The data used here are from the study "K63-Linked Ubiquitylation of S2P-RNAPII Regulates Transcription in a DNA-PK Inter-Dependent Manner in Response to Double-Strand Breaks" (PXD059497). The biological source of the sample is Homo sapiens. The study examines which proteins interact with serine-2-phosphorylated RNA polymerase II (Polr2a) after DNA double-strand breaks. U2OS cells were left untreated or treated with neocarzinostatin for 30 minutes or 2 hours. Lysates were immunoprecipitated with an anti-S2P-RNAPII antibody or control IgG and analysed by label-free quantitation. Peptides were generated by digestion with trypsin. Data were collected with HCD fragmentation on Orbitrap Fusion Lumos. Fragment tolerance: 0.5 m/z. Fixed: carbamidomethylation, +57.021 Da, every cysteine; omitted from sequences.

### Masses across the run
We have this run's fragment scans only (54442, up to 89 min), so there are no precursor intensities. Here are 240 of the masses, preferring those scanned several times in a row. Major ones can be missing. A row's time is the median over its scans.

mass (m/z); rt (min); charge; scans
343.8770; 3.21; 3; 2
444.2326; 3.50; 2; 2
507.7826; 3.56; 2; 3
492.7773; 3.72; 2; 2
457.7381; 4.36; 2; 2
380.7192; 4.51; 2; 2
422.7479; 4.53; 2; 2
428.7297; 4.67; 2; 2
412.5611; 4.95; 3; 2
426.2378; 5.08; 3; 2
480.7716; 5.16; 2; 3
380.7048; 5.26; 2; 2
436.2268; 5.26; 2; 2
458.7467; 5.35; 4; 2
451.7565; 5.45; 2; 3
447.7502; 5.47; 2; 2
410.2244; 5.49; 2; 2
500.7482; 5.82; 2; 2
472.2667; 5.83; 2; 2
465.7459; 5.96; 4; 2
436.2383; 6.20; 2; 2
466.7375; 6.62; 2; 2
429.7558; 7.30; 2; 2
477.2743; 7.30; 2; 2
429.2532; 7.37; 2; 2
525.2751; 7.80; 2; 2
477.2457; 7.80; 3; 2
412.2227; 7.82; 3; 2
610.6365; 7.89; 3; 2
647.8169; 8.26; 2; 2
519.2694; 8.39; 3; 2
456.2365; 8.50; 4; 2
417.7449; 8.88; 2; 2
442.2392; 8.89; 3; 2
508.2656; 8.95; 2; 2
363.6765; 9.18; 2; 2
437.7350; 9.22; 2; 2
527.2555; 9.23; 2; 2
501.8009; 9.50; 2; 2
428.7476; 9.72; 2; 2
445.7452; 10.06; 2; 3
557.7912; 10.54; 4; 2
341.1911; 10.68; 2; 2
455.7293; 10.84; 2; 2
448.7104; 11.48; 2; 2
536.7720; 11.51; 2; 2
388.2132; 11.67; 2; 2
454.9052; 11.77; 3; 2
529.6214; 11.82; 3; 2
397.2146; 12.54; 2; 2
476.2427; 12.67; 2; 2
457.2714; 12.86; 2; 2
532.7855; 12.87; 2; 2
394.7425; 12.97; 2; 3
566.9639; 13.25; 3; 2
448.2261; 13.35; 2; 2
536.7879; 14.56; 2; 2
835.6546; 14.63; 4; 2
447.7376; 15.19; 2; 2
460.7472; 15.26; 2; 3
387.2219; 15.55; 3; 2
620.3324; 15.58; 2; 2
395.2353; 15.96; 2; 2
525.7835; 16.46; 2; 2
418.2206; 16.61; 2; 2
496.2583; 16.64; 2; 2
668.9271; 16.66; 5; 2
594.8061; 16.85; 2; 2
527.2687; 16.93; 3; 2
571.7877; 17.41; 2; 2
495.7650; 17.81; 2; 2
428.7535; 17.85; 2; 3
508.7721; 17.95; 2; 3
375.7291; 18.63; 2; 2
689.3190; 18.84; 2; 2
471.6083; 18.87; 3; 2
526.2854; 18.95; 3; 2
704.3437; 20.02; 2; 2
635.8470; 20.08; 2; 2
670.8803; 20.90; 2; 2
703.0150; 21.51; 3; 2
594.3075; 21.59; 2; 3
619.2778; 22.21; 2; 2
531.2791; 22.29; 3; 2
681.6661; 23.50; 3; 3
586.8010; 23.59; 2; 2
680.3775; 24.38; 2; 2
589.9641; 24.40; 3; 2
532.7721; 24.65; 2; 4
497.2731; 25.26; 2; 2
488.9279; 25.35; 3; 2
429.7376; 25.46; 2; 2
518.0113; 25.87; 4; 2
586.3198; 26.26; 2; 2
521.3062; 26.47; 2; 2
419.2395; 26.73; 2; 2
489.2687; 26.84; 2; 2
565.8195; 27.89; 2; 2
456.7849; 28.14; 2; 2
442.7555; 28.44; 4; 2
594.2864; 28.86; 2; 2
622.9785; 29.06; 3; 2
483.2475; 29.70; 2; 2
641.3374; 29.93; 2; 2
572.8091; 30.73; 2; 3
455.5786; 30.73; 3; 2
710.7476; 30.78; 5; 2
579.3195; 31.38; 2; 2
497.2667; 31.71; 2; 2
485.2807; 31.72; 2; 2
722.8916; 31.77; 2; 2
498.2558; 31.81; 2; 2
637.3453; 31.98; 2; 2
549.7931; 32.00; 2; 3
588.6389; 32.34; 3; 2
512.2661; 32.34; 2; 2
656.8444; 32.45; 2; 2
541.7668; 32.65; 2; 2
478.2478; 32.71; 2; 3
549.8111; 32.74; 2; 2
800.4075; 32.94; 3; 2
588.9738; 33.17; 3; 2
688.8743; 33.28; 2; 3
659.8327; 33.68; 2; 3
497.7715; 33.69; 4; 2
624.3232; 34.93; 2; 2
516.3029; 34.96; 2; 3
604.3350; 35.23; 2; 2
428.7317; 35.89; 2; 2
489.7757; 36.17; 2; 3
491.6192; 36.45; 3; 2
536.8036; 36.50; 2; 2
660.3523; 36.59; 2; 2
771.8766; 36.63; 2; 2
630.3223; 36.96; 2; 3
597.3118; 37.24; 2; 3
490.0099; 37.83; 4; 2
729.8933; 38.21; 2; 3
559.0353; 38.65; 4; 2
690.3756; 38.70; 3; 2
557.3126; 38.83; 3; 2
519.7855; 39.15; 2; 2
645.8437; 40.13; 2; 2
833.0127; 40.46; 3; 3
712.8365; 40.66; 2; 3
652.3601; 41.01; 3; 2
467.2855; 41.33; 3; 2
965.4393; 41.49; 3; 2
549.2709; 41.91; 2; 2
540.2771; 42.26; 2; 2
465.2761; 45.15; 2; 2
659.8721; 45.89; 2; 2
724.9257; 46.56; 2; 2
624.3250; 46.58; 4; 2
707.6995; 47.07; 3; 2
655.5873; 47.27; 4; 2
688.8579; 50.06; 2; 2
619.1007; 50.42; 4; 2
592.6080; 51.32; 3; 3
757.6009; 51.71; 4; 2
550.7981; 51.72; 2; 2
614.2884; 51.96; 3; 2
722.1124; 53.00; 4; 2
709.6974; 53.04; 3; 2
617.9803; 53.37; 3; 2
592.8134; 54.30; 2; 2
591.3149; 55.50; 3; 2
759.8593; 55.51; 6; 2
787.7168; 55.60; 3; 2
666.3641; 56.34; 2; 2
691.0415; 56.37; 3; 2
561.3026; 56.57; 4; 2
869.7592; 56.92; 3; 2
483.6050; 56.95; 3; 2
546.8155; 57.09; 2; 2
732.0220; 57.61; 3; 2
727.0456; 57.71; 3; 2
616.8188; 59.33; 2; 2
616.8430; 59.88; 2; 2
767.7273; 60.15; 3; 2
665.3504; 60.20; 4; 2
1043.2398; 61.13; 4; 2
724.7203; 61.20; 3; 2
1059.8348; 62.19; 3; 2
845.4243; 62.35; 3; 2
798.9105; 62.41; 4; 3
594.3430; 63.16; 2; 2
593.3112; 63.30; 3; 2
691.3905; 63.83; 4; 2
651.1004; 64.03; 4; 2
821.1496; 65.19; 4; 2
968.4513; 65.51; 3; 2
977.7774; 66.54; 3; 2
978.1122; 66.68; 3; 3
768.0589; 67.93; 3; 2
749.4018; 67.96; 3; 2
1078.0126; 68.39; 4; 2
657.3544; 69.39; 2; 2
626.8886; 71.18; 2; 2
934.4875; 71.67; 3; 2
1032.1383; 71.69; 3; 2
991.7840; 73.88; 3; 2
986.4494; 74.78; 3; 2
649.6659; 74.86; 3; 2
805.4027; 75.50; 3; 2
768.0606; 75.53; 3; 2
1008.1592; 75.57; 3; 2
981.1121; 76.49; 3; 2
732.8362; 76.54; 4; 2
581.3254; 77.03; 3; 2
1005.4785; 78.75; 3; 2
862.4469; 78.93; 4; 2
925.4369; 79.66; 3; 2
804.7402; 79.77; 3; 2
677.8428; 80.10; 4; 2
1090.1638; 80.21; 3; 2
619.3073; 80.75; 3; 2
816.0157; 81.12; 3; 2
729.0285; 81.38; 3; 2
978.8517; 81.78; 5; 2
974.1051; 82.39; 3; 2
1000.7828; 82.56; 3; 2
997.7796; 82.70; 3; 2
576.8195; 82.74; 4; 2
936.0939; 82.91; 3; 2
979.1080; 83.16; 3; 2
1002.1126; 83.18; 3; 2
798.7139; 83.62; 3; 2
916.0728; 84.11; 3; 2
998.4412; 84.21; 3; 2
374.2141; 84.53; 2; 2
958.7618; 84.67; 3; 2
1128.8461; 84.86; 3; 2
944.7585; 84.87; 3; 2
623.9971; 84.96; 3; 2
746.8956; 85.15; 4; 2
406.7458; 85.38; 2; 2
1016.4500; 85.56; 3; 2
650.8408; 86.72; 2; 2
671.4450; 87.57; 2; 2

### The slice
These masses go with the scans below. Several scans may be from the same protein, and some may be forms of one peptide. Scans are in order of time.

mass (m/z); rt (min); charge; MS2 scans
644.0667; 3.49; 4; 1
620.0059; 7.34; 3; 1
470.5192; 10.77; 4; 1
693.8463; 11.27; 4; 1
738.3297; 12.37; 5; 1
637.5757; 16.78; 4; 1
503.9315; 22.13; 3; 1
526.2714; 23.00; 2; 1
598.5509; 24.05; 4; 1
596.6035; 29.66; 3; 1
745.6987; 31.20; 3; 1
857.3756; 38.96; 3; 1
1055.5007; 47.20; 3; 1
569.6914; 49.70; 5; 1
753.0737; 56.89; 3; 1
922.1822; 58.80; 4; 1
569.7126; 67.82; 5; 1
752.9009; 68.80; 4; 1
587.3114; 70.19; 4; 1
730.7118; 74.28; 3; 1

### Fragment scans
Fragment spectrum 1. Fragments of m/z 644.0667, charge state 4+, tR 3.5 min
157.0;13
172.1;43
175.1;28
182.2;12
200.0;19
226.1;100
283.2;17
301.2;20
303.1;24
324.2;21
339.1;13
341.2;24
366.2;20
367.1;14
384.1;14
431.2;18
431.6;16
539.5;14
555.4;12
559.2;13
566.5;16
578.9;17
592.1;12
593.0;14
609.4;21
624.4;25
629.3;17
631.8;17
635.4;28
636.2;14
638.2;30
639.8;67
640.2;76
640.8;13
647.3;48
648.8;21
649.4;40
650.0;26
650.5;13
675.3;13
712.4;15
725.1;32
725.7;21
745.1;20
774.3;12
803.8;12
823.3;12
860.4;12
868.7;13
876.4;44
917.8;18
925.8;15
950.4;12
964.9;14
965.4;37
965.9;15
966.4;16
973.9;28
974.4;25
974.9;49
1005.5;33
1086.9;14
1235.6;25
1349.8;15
Call: QATTPKPDKEKNTEENDSEKQR
Estimated probability: 99%
Protein: Biorientation of chromosomes in cell division protein 1-like 1 (BOD1L1, Q8NFC6)
Annotation: 172.1 = a2, 175.1 = y1, 200.0 = b2, 283.2 = b3-H2O, 301.2 = b3, 303.1 = y2, 324.2 = y5^2+, 384.1 = b4-H2O, 431.2 = y3, 609.4 = b6-H2O, 629.3 = y5-H2O, 639.8 = p-H2O^4+, 647.3 = y5, 650.0 = y16^3+, 675.3 = y11^2+, 725.1 = y18^3+, 803.8 = y13^2+, 876.4 = y7, 925.8 = y15^2+, 964.9 = y16-H2O^2+, 973.9 = y16^2+, 1005.5 = y8, 1086.9 = y18^2+, 1235.6 = y10

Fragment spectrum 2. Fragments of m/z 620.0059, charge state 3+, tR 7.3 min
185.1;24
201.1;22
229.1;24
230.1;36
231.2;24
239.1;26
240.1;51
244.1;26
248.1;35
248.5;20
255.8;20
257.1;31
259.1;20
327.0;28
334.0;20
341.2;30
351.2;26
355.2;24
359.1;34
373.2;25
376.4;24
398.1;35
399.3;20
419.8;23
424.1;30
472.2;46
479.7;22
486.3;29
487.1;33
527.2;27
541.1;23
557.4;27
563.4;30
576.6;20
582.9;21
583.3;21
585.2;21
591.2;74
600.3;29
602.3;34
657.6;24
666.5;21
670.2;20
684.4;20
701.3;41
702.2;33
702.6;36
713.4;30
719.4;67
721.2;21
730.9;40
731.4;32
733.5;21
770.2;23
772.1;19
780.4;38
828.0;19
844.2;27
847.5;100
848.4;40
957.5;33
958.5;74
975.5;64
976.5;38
Call: GLKVEENIQKQSQQTK
Estimated probability: 99%
Protein: Biorientation of chromosomes in cell division protein 1-like 1 (BOD1L1, Q8NFC6)
Annotation: 248.1 = y2, 398.1 = b4, 527.2 = b5, 563.4 = y14^3+, 591.2 = y5, 602.3 = y10^2+, 666.5 = y11^2+, 719.4 = y6, 730.9 = y12^2+, 770.2 = b7, 780.4 = y13^2+, 847.5 = y7 or b15-H2O^2+, 975.5 = y8, 976.5 = y8 13C

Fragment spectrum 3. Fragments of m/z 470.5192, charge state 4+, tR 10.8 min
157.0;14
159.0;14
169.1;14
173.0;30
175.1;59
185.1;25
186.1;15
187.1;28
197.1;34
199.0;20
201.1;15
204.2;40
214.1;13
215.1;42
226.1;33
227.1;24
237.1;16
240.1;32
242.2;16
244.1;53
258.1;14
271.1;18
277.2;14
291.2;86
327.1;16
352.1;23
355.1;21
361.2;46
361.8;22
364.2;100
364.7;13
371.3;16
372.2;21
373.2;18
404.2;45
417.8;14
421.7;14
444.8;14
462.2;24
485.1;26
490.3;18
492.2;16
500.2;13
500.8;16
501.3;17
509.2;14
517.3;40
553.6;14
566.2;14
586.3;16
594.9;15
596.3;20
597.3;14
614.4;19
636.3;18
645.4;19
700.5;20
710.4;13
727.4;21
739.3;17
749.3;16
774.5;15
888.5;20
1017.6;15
Call: LKKDTYIENEKLISGK
Estimated probability: 99%
Protein: Dolichyl-diphosphooligosaccharide--protein glycosyltransferase subunit 1 (RPN1, P04843)
Annotation: 187.1 = y2-NH3, 204.2 = y2, 214.1 = a2, 242.2 = b2, 291.2 = y3, 404.2 = y4, 444.8 = y8^2+, 517.3 = y5, 586.3 = b5, 645.4 = y6, 774.5 = y7, 888.5 = y8, 1017.6 = y9

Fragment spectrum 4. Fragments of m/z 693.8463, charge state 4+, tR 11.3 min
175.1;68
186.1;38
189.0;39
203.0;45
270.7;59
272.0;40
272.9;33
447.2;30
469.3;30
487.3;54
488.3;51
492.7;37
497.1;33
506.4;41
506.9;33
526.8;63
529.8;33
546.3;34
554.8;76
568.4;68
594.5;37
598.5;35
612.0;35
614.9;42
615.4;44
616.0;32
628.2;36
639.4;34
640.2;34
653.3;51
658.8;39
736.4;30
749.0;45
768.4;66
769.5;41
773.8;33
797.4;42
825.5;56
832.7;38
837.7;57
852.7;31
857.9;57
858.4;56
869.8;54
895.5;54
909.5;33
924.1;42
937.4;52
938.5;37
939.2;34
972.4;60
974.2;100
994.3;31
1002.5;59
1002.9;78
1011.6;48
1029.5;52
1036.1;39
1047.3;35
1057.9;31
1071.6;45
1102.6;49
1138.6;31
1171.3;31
Call: LRGAVAAEGASDTEREEPTESQGLAAR at M+1
Estimated probability: 99%
Protein: PHD and RING finger domain-containing protein 1 (PHRF1, Q9P1Y6)
Annotation: 175.1 = y1, 469.3 = y5-H2O or a5, 487.3 = y5, 568.4 = b6, 615.4 = y6, 639.4 = b7, 768.4 = b8, 769.5 = b8 13C, 825.5 = b9, 837.7 = y15^2+, 974.2 = y18^2+, 1002.5 = y19^2+, 1029.5 = y10, 1102.6 = y21^2+

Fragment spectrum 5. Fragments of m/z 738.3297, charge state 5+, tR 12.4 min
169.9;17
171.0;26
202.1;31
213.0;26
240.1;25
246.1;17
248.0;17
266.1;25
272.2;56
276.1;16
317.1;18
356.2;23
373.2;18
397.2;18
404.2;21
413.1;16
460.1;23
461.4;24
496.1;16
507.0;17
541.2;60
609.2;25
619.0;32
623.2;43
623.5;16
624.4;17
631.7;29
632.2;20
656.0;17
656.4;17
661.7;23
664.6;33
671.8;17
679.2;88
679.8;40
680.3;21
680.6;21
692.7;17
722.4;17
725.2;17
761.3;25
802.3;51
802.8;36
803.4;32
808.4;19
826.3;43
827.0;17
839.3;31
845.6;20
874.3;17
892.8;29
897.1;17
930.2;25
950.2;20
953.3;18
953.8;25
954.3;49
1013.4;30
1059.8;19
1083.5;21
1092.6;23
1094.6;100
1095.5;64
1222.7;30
Call: RSESYSEDKCDMDSTNMDSNLKPEEVVHKEK
Estimated probability: 99%
Protein: Biorientation of chromosomes in cell division protein 1-like 1 (BOD1L1, Q8NFC6)
Annotation: 276.1 = y2, 373.2 = b3, 404.2 = y3, 460.1 = b4, 541.2 = y4, 623.2 = b5, 679.2 = b11^2+, 802.3 = b13^2+, 839.3 = b7, 953.8 = b16^2+, 954.3 = b8, 1094.6 = y9, 1095.5 = y9 13C, 1222.7 = y10

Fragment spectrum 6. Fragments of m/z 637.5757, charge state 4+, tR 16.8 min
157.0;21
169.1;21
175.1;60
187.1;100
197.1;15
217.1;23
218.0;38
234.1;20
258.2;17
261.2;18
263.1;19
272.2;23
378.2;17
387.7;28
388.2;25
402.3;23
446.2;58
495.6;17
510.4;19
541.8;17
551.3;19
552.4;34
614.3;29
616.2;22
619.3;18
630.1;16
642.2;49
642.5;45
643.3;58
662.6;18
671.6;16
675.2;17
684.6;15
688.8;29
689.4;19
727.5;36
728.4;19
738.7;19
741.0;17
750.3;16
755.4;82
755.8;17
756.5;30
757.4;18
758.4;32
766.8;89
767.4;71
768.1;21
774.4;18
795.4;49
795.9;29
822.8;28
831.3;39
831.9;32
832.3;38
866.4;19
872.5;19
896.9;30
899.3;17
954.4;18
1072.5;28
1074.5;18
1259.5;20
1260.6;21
Call: RTSTPVIMEGVQEETDTRDVKR
Estimated probability: 99%
Protein: Biorientation of chromosomes in cell division protein 1-like 1 (BOD1L1, Q8NFC6)
Annotation: 157.0 = y1-H2O, 175.1 = y1, 258.2 = b2, 272.2 = b5^2+, 378.2 = b7^2+, 387.7 = y6^2+, 402.3 = y3, 446.2 = b4, 614.3 = a6, 642.2 = b6, 688.8 = y11^2+, 738.7 = y12^2+, 755.4 = b7, 766.8 = y13^2+, 774.4 = y6, 831.3 = y14^2+, 896.9 = y15^2+, 1072.5 = b10

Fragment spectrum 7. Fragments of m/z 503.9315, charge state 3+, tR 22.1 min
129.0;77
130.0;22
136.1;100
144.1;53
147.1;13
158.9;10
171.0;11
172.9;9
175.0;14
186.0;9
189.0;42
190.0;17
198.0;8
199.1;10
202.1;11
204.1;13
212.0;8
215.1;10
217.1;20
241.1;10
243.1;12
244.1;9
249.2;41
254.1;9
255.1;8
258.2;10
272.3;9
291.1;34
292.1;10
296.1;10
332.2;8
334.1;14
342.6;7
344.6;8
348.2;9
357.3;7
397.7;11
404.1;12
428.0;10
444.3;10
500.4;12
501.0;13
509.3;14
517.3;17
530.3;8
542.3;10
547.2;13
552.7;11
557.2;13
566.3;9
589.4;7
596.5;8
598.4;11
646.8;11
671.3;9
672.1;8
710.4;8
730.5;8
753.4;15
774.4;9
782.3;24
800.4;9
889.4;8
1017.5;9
Relative to scan 3, this peptide measures about 369.28 Da lighter. Shared peaks include scan 3's y2, y3, y4, y5, y7 and y9. Moved by the same mass: that scan's b5 to 217.1 (b2 here).
Call: DTYIENEKLISGK
Estimated probability: 99%
Protein: Dolichyl-diphosphooligosaccharide--protein glycosyltransferase subunit 1 (RPN1, P04843)
Annotation: 129.0 = y1-H2O, 136.1 = imm. Y, 147.1 = y1, 186.0 = y2-H2O, 189.0 = a2, 204.1 = y2, 217.1 = b2, 291.1 = y3, 404.1 = y4, 509.3 = y9^2+, 517.3 = y5, 774.4 = y7, 1017.5 = y9

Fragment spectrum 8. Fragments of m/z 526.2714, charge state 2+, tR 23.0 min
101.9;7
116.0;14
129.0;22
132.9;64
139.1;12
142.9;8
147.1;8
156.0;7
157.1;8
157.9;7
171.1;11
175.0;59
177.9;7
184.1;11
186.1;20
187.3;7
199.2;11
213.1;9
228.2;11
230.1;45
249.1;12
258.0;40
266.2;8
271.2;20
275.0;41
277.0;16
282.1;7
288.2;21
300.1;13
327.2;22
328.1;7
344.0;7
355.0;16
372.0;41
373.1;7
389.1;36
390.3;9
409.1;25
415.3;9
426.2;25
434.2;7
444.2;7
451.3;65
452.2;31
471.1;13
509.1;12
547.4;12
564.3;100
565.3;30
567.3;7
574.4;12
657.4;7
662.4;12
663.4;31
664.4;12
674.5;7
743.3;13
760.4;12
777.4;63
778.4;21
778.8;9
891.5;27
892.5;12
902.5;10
Call: CNNVLYIR
Estimated probability: 99%
Protein: Small nuclear ribonucleoprotein F (SNRPF, P62306)
Annotation: 132.9 = a1, 157.1 = y1-H2O, 175.0 = y1, 258.0 = b2-NH3, 271.2 = y2-NH3, 275.0 = b2, 288.2 = y2, 372.0 = b3-NH3, 373.1 = b3-NH3 13C, 389.1 = b3, 434.2 = y3-NH3, 451.3 = y3, 471.1 = b4-NH3, 564.3 = y4, 565.3 = y4 13C, 663.4 = y5, 664.4 = y5 13C, 760.4 = y6-NH3, 777.4 = y6, 778.4 = y6 13C, 891.5 = y7, 892.5 = y7 13C

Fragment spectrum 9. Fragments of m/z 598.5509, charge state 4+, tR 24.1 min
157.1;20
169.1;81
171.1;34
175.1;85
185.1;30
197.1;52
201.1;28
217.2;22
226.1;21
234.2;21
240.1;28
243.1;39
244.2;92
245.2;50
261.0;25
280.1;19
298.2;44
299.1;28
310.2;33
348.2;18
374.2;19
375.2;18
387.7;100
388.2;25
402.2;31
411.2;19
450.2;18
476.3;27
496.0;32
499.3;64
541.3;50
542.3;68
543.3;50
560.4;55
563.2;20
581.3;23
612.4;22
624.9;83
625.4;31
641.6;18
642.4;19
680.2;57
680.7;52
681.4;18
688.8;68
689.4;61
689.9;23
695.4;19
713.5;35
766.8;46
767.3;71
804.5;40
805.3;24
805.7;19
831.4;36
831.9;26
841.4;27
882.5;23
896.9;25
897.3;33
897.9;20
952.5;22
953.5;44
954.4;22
Relative to scan 6, the neutral mass is about 156.10 Da lighter. The peaks in common include that scan's y1, y3, y11^2+, y13^2+, y14^2+ and y15^2+.
Call: TSTPVIMEGVQEETDTRDVKR
Estimated probability: 99%
Protein: Biorientation of chromosomes in cell division protein 1-like 1 (BOD1L1, Q8NFC6)
Annotation: 157.1 = y1-H2O, 175.1 = y1, 402.2 = y3, 496.0 = y8^2+, 581.3 = b6-H2O, 624.9 = y10^2+, 688.8 = y11^2+, 767.3 = y13^2+, 831.4 = y14^2+, 841.4 = b8-H2O, 897.3 = y15^2+, 953.5 = y16^2+

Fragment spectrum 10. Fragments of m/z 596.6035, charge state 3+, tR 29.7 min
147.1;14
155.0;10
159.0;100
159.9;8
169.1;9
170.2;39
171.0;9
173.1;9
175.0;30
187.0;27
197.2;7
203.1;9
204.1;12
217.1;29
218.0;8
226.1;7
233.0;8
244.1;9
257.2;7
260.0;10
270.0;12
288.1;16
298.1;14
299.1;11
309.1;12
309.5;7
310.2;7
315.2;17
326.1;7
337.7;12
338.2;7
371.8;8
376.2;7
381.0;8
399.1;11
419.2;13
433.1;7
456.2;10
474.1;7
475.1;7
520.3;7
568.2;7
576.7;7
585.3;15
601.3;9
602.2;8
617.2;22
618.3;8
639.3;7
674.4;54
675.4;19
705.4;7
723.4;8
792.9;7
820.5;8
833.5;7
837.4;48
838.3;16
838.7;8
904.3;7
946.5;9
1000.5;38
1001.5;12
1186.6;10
Call: WQGETWYYGPCGKR
Estimated probability: 99%
Protein: Bromodomain adjacent to zinc finger domain protein 2A (BAZ2A, Q9UIF9)
Annotation: 159.0 = imm. W, 175.0 = y1, 298.1 = b2-NH3, 309.1 = y5^2+, 315.2 = b2, 337.7 = y6^2+, 419.2 = y7^2+, 520.3 = y4, 617.2 = y5, 618.3 = y5 13C, 674.4 = y6, 675.4 = y6 13C, 837.4 = y7, 838.3 = y7 13C, 1000.5 = y8, 1001.5 = y8 13C, 1186.6 = y9

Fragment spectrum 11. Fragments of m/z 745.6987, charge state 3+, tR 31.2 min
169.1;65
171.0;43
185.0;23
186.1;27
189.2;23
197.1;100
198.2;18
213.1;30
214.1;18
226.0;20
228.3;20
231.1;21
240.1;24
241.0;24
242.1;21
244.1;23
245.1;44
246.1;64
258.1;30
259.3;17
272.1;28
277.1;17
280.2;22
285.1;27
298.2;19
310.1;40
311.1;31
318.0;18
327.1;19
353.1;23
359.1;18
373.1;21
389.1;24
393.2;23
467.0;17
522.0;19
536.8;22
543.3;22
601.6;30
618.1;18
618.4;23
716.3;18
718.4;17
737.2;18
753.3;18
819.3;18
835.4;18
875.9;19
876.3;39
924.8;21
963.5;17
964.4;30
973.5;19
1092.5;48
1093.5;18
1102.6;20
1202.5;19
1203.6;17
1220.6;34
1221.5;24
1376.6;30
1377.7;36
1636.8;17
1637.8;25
Relative to scan 9, this peptide measures about 156.10 Da lighter. Shifted by that mass, divided by the ion's charge: that scan's y3 to 246.1 (y2 here), y14^2+ to 753.3 (y13^2+ here), y15^2+ to 819.3 (y14^2+ here), y16^2+ to 875.9 (y15^2+ here).
Call: TSTPVIMEGVQEETDTRDVK
Estimated probability: 99%
Protein: Biorientation of chromosomes in cell division protein 1-like 1 (BOD1L1, Q8NFC6)
Annotation: 171.0 = b2-H2O, 189.2 = b2, 246.1 = y2, 272.1 = b3-H2O, 310.1 = y5^2+, 618.4 = y5, 716.3 = y6-NH3, 753.3 = y13^2+, 819.3 = y14^2+, 875.9 = y15^2+, 924.8 = y16^2+, 963.5 = y8, 964.4 = y17-H2O^2+, 973.5 = y17^2+, 1092.5 = y9, 1093.5 = y9 13C, 1220.6 = y10, 1221.5 = y10 13C, 1376.6 = y12, 1636.8 = y14

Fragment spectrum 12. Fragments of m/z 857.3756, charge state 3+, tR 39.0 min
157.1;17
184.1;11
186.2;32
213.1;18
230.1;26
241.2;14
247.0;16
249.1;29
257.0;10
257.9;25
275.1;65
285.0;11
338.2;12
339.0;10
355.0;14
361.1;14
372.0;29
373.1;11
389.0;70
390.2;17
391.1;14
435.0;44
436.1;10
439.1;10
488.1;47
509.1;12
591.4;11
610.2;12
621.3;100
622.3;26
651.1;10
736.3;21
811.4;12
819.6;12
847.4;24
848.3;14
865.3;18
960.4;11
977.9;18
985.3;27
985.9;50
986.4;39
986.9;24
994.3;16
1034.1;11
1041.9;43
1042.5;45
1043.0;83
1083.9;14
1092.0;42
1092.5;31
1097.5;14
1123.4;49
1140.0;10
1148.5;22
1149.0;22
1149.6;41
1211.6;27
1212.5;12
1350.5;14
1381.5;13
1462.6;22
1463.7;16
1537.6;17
Call: CNNVLYIRGVEEEEEDGEMRE
Estimated probability: 99%
Protein: Small nuclear ribonucleoprotein F (SNRPF, P62306)
Annotation: 247.0 = a2, 257.0 = b2-H2O, 257.9 = b2-NH3, 275.1 = b2, 361.1 = a3, 372.0 = b3-NH3, 373.1 = b3-NH3 13C, 389.0 = b3, 390.2 = b3 13C, 435.0 = y3, 436.1 = y3 13C, 488.1 = b4, 621.3 = y5, 622.3 = y5 13C, 736.3 = y6, 847.4 = y14^2+ or y7-H2O, 865.3 = y7, 985.9 = y16^2+, 994.3 = y8, 1041.9 = y17^2+, 1092.0 = y18^2+, 1123.4 = y9, 1149.0 = y19^2+, 1381.5 = y11, 1537.6 = y13

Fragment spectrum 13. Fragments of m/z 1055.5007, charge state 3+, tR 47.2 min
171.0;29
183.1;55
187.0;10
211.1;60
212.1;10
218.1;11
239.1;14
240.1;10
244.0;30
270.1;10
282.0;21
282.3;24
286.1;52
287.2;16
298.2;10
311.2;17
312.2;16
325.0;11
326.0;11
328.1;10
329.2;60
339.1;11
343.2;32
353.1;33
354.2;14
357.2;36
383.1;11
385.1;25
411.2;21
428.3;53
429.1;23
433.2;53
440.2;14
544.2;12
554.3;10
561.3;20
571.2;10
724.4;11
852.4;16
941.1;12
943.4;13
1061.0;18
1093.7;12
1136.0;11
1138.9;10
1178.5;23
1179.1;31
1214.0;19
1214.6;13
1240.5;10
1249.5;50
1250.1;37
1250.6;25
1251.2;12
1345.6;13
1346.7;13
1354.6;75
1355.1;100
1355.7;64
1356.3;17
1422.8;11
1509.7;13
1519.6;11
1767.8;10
Call: VADGLPLAASMQEDEQSGRDLQ[+0.9840]QYQSQAK
Estimated probability: 50%
Lower-ranked matches: VADGLPLAASMQEDEQSGRDLQQYQSQAK at M+1 [20%]; VADGLPLAASMQ[+0.9840]EDEQSGRDLQQYQSQAK [10%]
Protein: Vesicle-trafficking protein SEC22b (SEC22B, O75396), if the peptide is right
Annotation (best match): 171.0 = b2, 218.1 = y2, 286.1 = b3, 328.1 = y3-H2O, 329.2 = y3-NH3, 343.2 = b4, 428.3 = a5, 433.2 = y4, 544.2 = y5-NH3, 561.3 = y5, 724.4 = y6, 852.4 = y7, 1061.0 = y18-H2O^2+, 1136.0 = y19^2+, 1179.1 = y20^2+, 1214.6 = y21^2+, 1250.1 = y22^2+, 1355.1 = y24^2+, 1422.8 = y12

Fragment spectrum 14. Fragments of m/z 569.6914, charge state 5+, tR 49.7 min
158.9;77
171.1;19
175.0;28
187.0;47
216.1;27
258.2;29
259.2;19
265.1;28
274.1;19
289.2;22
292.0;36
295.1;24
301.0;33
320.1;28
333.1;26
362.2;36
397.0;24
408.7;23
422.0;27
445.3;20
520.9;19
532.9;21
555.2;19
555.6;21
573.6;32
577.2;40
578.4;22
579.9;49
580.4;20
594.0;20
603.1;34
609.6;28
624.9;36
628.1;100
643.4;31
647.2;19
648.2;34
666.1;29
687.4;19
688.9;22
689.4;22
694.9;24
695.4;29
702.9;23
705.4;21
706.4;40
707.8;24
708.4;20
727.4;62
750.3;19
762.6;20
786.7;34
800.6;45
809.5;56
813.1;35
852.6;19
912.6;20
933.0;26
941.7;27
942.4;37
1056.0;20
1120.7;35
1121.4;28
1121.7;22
Call: VWYESPSLGSHSTYKPSKLEFLMR at M+2
Estimated probability: 99%
Protein: Putative ribosome-binding factor A, mitochondrial (RBFA, Q8N0V3)
Annotation: 158.9 = imm. W, 175.0 = y1, 258.2 = a2, 289.2 = y2-NH3, 579.9 = y14^3+, 624.9 = y10^2+, 628.1 = y16^3+, 666.1 = b12^2+, 695.4 = y5, 706.4 = y11^2+, 800.6 = y13^2+, 912.6 = y15^2+, 1120.7 = y9

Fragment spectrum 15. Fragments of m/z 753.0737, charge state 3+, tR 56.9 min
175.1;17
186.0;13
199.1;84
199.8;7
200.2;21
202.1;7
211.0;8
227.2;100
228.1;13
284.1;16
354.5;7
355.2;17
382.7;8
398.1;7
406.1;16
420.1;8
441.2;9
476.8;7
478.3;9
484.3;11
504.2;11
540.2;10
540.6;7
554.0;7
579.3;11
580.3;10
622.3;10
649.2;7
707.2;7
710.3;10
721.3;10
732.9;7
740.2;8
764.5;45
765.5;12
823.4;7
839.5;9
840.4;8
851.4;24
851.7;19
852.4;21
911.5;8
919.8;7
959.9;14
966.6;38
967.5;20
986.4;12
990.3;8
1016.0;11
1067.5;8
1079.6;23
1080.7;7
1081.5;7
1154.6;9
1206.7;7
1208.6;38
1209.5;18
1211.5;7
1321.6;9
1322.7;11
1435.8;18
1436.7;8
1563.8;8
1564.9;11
Call: IILPEGAKNIEIDSPYEISR
Estimated probability: 99%
Protein: Dolichyl-diphosphooligosaccharide--protein glycosyltransferase subunit 1 (RPN1, P04843)
Annotation: 175.1 = y1, 199.1 = a2, 227.2 = b2, 382.7 = y6^2+, 504.2 = y4, 540.6 = y9^2+, 764.5 = y6, 765.5 = y6 13C, 851.4 = y7, 959.9 = y17^2+, 966.6 = y8, 967.5 = y8 13C, 1016.0 = y18^2+, 1079.6 = y9, 1080.7 = y9 13C, 1208.6 = y10, 1209.5 = y10 13C, 1321.6 = y11, 1435.8 = y12, 1436.7 = y12 13C, 1563.8 = y13

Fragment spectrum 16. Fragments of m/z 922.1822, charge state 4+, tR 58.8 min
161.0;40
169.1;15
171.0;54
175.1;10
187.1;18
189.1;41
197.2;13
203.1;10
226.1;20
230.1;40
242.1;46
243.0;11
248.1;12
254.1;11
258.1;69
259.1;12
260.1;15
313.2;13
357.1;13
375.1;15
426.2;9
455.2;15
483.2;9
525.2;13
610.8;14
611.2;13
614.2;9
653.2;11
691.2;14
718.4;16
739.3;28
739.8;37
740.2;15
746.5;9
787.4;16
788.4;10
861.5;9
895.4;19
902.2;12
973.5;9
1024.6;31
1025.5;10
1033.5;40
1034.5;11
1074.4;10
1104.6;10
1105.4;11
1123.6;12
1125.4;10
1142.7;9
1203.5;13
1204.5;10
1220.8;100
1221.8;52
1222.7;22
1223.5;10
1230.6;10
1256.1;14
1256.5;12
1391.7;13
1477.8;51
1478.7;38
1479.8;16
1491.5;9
Call: STADSGGEGLETAPKSEEFSDLPCPVEEIKNYTK
Estimated probability: 90%
Protein: Biorientation of chromosomes in cell division protein 1-like 1 (BOD1L1, Q8NFC6)
Annotation: 161.0 = a2, 171.0 = b2-H2O, 189.1 = b2, 242.1 = b3-H2O, 248.1 = y2, 260.1 = b3, 357.1 = b4-H2O, 375.1 = b4, 525.2 = y4, 653.2 = y5, 895.4 = y7, 1024.6 = y8, 1025.5 = y8 13C, 1105.4 = b12 or b22^2+, 1123.6 = y9, 1220.8 = y10, 1221.8 = y10 13C, 1477.8 = y12, 1478.7 = y12 13C, 1491.5 = y26^2+

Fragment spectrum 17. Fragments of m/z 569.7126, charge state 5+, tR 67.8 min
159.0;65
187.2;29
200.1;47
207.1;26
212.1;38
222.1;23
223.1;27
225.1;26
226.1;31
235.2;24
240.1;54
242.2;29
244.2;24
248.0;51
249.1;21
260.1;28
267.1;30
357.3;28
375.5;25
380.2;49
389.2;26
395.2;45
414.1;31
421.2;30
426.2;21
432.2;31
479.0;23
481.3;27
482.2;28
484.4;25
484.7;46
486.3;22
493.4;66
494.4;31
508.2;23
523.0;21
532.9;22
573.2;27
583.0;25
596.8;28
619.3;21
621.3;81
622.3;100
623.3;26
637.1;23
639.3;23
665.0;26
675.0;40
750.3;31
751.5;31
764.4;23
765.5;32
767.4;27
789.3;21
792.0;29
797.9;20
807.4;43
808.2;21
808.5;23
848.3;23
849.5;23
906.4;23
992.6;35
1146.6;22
Call: EKLCFLDKVEPHATIAEIKNLFTK
Estimated probability: 90%
Protein: Very-long-chain enoyl-CoA reductase (TECR, Q9NZ01)
Annotation: 240.1 = b2-H2O, 248.0 = y2, 395.2 = y3, 432.2 = y7^2+, 508.2 = y4, 622.3 = y5, 623.3 = y5 13C, 639.3 = y11^2+, 675.0 = y12^2+, 750.3 = y6, 792.0 = y14^2+, 906.4 = b7, 992.6 = y8

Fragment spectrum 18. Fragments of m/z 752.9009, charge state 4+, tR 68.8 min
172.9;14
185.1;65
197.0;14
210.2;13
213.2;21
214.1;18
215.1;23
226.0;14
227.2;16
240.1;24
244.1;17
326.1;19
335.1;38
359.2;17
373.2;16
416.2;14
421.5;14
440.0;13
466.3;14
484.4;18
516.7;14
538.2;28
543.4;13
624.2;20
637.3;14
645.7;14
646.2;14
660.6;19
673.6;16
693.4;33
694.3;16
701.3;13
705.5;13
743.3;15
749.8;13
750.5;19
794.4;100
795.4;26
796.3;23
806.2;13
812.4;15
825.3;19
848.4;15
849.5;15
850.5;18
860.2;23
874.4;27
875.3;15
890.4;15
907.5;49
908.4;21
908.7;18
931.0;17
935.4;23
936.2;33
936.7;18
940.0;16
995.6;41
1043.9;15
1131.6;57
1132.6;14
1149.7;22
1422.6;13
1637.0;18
Call: VIGMHYFSPVDKMQLLEIITTEKTSK
Estimated probability: 99%
Protein: Trifunctional enzyme subunit alpha, mitochondrial (HADHA, P40939)
Annotation: 185.1 = a2, 213.2 = b2, 335.1 = y3, 373.2 = a4, 516.7 = b9^2+, 538.2 = b5, 693.4 = y6, 694.3 = y6 13C, 701.3 = b6, 794.4 = y7, 795.4 = y7 13C, 848.4 = b7, 849.5 = b22^3+, 874.4 = b15^2+, 907.5 = y8, 908.4 = y8 13C, 935.4 = b8, 940.0 = y16^2+, 1131.6 = b10, 1149.7 = y10

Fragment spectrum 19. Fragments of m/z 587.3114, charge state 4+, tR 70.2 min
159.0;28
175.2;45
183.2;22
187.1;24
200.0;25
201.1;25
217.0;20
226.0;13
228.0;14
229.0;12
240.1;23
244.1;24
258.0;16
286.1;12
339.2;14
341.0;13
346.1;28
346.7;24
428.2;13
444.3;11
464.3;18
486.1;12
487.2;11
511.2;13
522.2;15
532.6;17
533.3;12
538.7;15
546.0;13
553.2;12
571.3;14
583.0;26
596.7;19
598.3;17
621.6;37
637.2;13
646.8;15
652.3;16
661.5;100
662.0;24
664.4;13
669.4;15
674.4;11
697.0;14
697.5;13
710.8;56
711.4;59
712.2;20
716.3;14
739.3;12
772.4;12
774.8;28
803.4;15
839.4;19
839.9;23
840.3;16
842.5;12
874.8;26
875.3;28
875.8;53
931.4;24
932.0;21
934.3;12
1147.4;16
Call: KENLLAEKVEQLMEWSSRR
Estimated probability: 99%
Protein: Dolichyl-diphosphooligosaccharide--protein glycosyltransferase subunit TUSC3 (TUSC3, Q13454)
Annotation: 159.0 = imm. W, 175.2 = y1, 240.1 = b2-H2O, 258.0 = b2, 583.0 = p-H2O^4+, 596.7 = y9^2+, 598.3 = b5, 621.6 = y15^3+, 652.3 = b6-NH3 or y10-H2O^2+, 661.5 = y10^2+, 669.4 = b6, 710.8 = y11^2+, 774.8 = y12^2+, 803.4 = y6-NH3, 839.4 = y13^2+, 875.3 = y14^2+, 931.4 = y15^2+

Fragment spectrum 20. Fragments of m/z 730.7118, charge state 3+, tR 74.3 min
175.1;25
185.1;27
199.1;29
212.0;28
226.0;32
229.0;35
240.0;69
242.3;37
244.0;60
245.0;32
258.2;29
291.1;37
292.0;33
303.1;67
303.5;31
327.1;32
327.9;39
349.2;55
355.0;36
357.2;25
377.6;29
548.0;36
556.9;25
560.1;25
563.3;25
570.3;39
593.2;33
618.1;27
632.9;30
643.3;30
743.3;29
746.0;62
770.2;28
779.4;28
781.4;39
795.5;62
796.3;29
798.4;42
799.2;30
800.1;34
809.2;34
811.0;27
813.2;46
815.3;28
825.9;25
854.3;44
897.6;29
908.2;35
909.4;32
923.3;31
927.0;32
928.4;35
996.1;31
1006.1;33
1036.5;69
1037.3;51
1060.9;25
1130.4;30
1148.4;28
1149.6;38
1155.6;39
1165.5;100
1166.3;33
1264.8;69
Call: KENLLAEKVEQLMEWSSR
Estimated probability: 99%
Protein: Dolichyl-diphosphooligosaccharide--protein glycosyltransferase subunit TUSC3 (TUSC3, Q13454)
Annotation: 175.1 = y1, 258.2 = b2, 349.2 = y3, 632.9 = y10^2+ or b11-H2O^2+, 781.4 = b7-NH3, 795.5 = y6, 796.3 = y6 13C, 798.4 = b7, 1036.5 = y8, 1037.3 = y8 13C, 1165.5 = y9, 1166.3 = y9 13C

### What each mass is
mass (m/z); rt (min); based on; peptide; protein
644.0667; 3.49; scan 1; QATTPKPDKEKNTEENDSEKQR; BOD1L1
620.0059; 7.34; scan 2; GLKVEENIQKQSQQTK; BOD1L1
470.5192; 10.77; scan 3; LKKDTYIENEKLISGK; RPN1
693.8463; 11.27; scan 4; LRGAVAAEGASDTEREEPTESQGLAAR at M+1; PHRF1
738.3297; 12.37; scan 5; RSESYSEDKCDMDSTNMDSNLKPEEVVHKEK; BOD1L1
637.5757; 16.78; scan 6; RTSTPVIMEGVQEETDTRDVKR; BOD1L1
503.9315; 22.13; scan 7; DTYIENEKLISGK; RPN1
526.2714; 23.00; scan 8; CNNVLYIR; SNRPF
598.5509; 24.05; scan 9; TSTPVIMEGVQEETDTRDVKR; BOD1L1
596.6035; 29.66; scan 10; WQGETWYYGPCGKR; BAZ2A
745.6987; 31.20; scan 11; TSTPVIMEGVQEETDTRDVK; BOD1L1
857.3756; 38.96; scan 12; CNNVLYIRGVEEEEEDGEMRE; SNRPF
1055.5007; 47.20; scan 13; VADGLPLAASMQEDEQSGRDLQ[+0.9840]QYQSQAK (only a guess); SEC22B, if the peptide is right
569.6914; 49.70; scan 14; VWYESPSLGSHSTYKPSKLEFLMR at M+2; RBFA
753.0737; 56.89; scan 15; IILPEGAKNIEIDSPYEISR; RPN1
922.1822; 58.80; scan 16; STADSGGEGLETAPKSEEFSDLPCPVEEIKNYTK; BOD1L1
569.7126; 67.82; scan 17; EKLCFLDKVEPHATIAEIKNLFTK; TECR
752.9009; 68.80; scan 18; VIGMHYFSPVDKMQLLEIITTEKTSK; HADHA
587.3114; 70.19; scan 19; KENLLAEKVEQLMEWSSRR; TUSC3
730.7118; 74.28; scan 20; KENLLAEKVEQLMEWSSR; TUSC3

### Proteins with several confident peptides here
- Scans 1, 2, 5, 6, 9, 11 and 16: 7 peptides of Biorientation of chromosomes in cell division protein 1-like 1 (BOD1L1, Q8NFC6). These scans cover residues 262-295, 657-678, 765-780, 867-897 and 935-956 of its 3051 residues.
- Scans 3, 7 and 15: 3 peptides of Dolichyl-diphosphooligosaccharide--protein glycosyltransferase subunit 1 (RPN1, P04843). These scans cover residues 372-391 and 577-592 of its 607 residues.
- Scans 8 and 12: 2 peptides of Small nuclear ribonucleoprotein F (SNRPF, P62306). These scans cover residues 66-86 of its 86 residues.
- Scans 19 and 20: 2 peptides of Dolichyl-diphosphooligosaccharide--protein glycosyltransferase subunit TUSC3 (TUSC3, Q13454). These scans cover residues 45-63 of its 348 residues.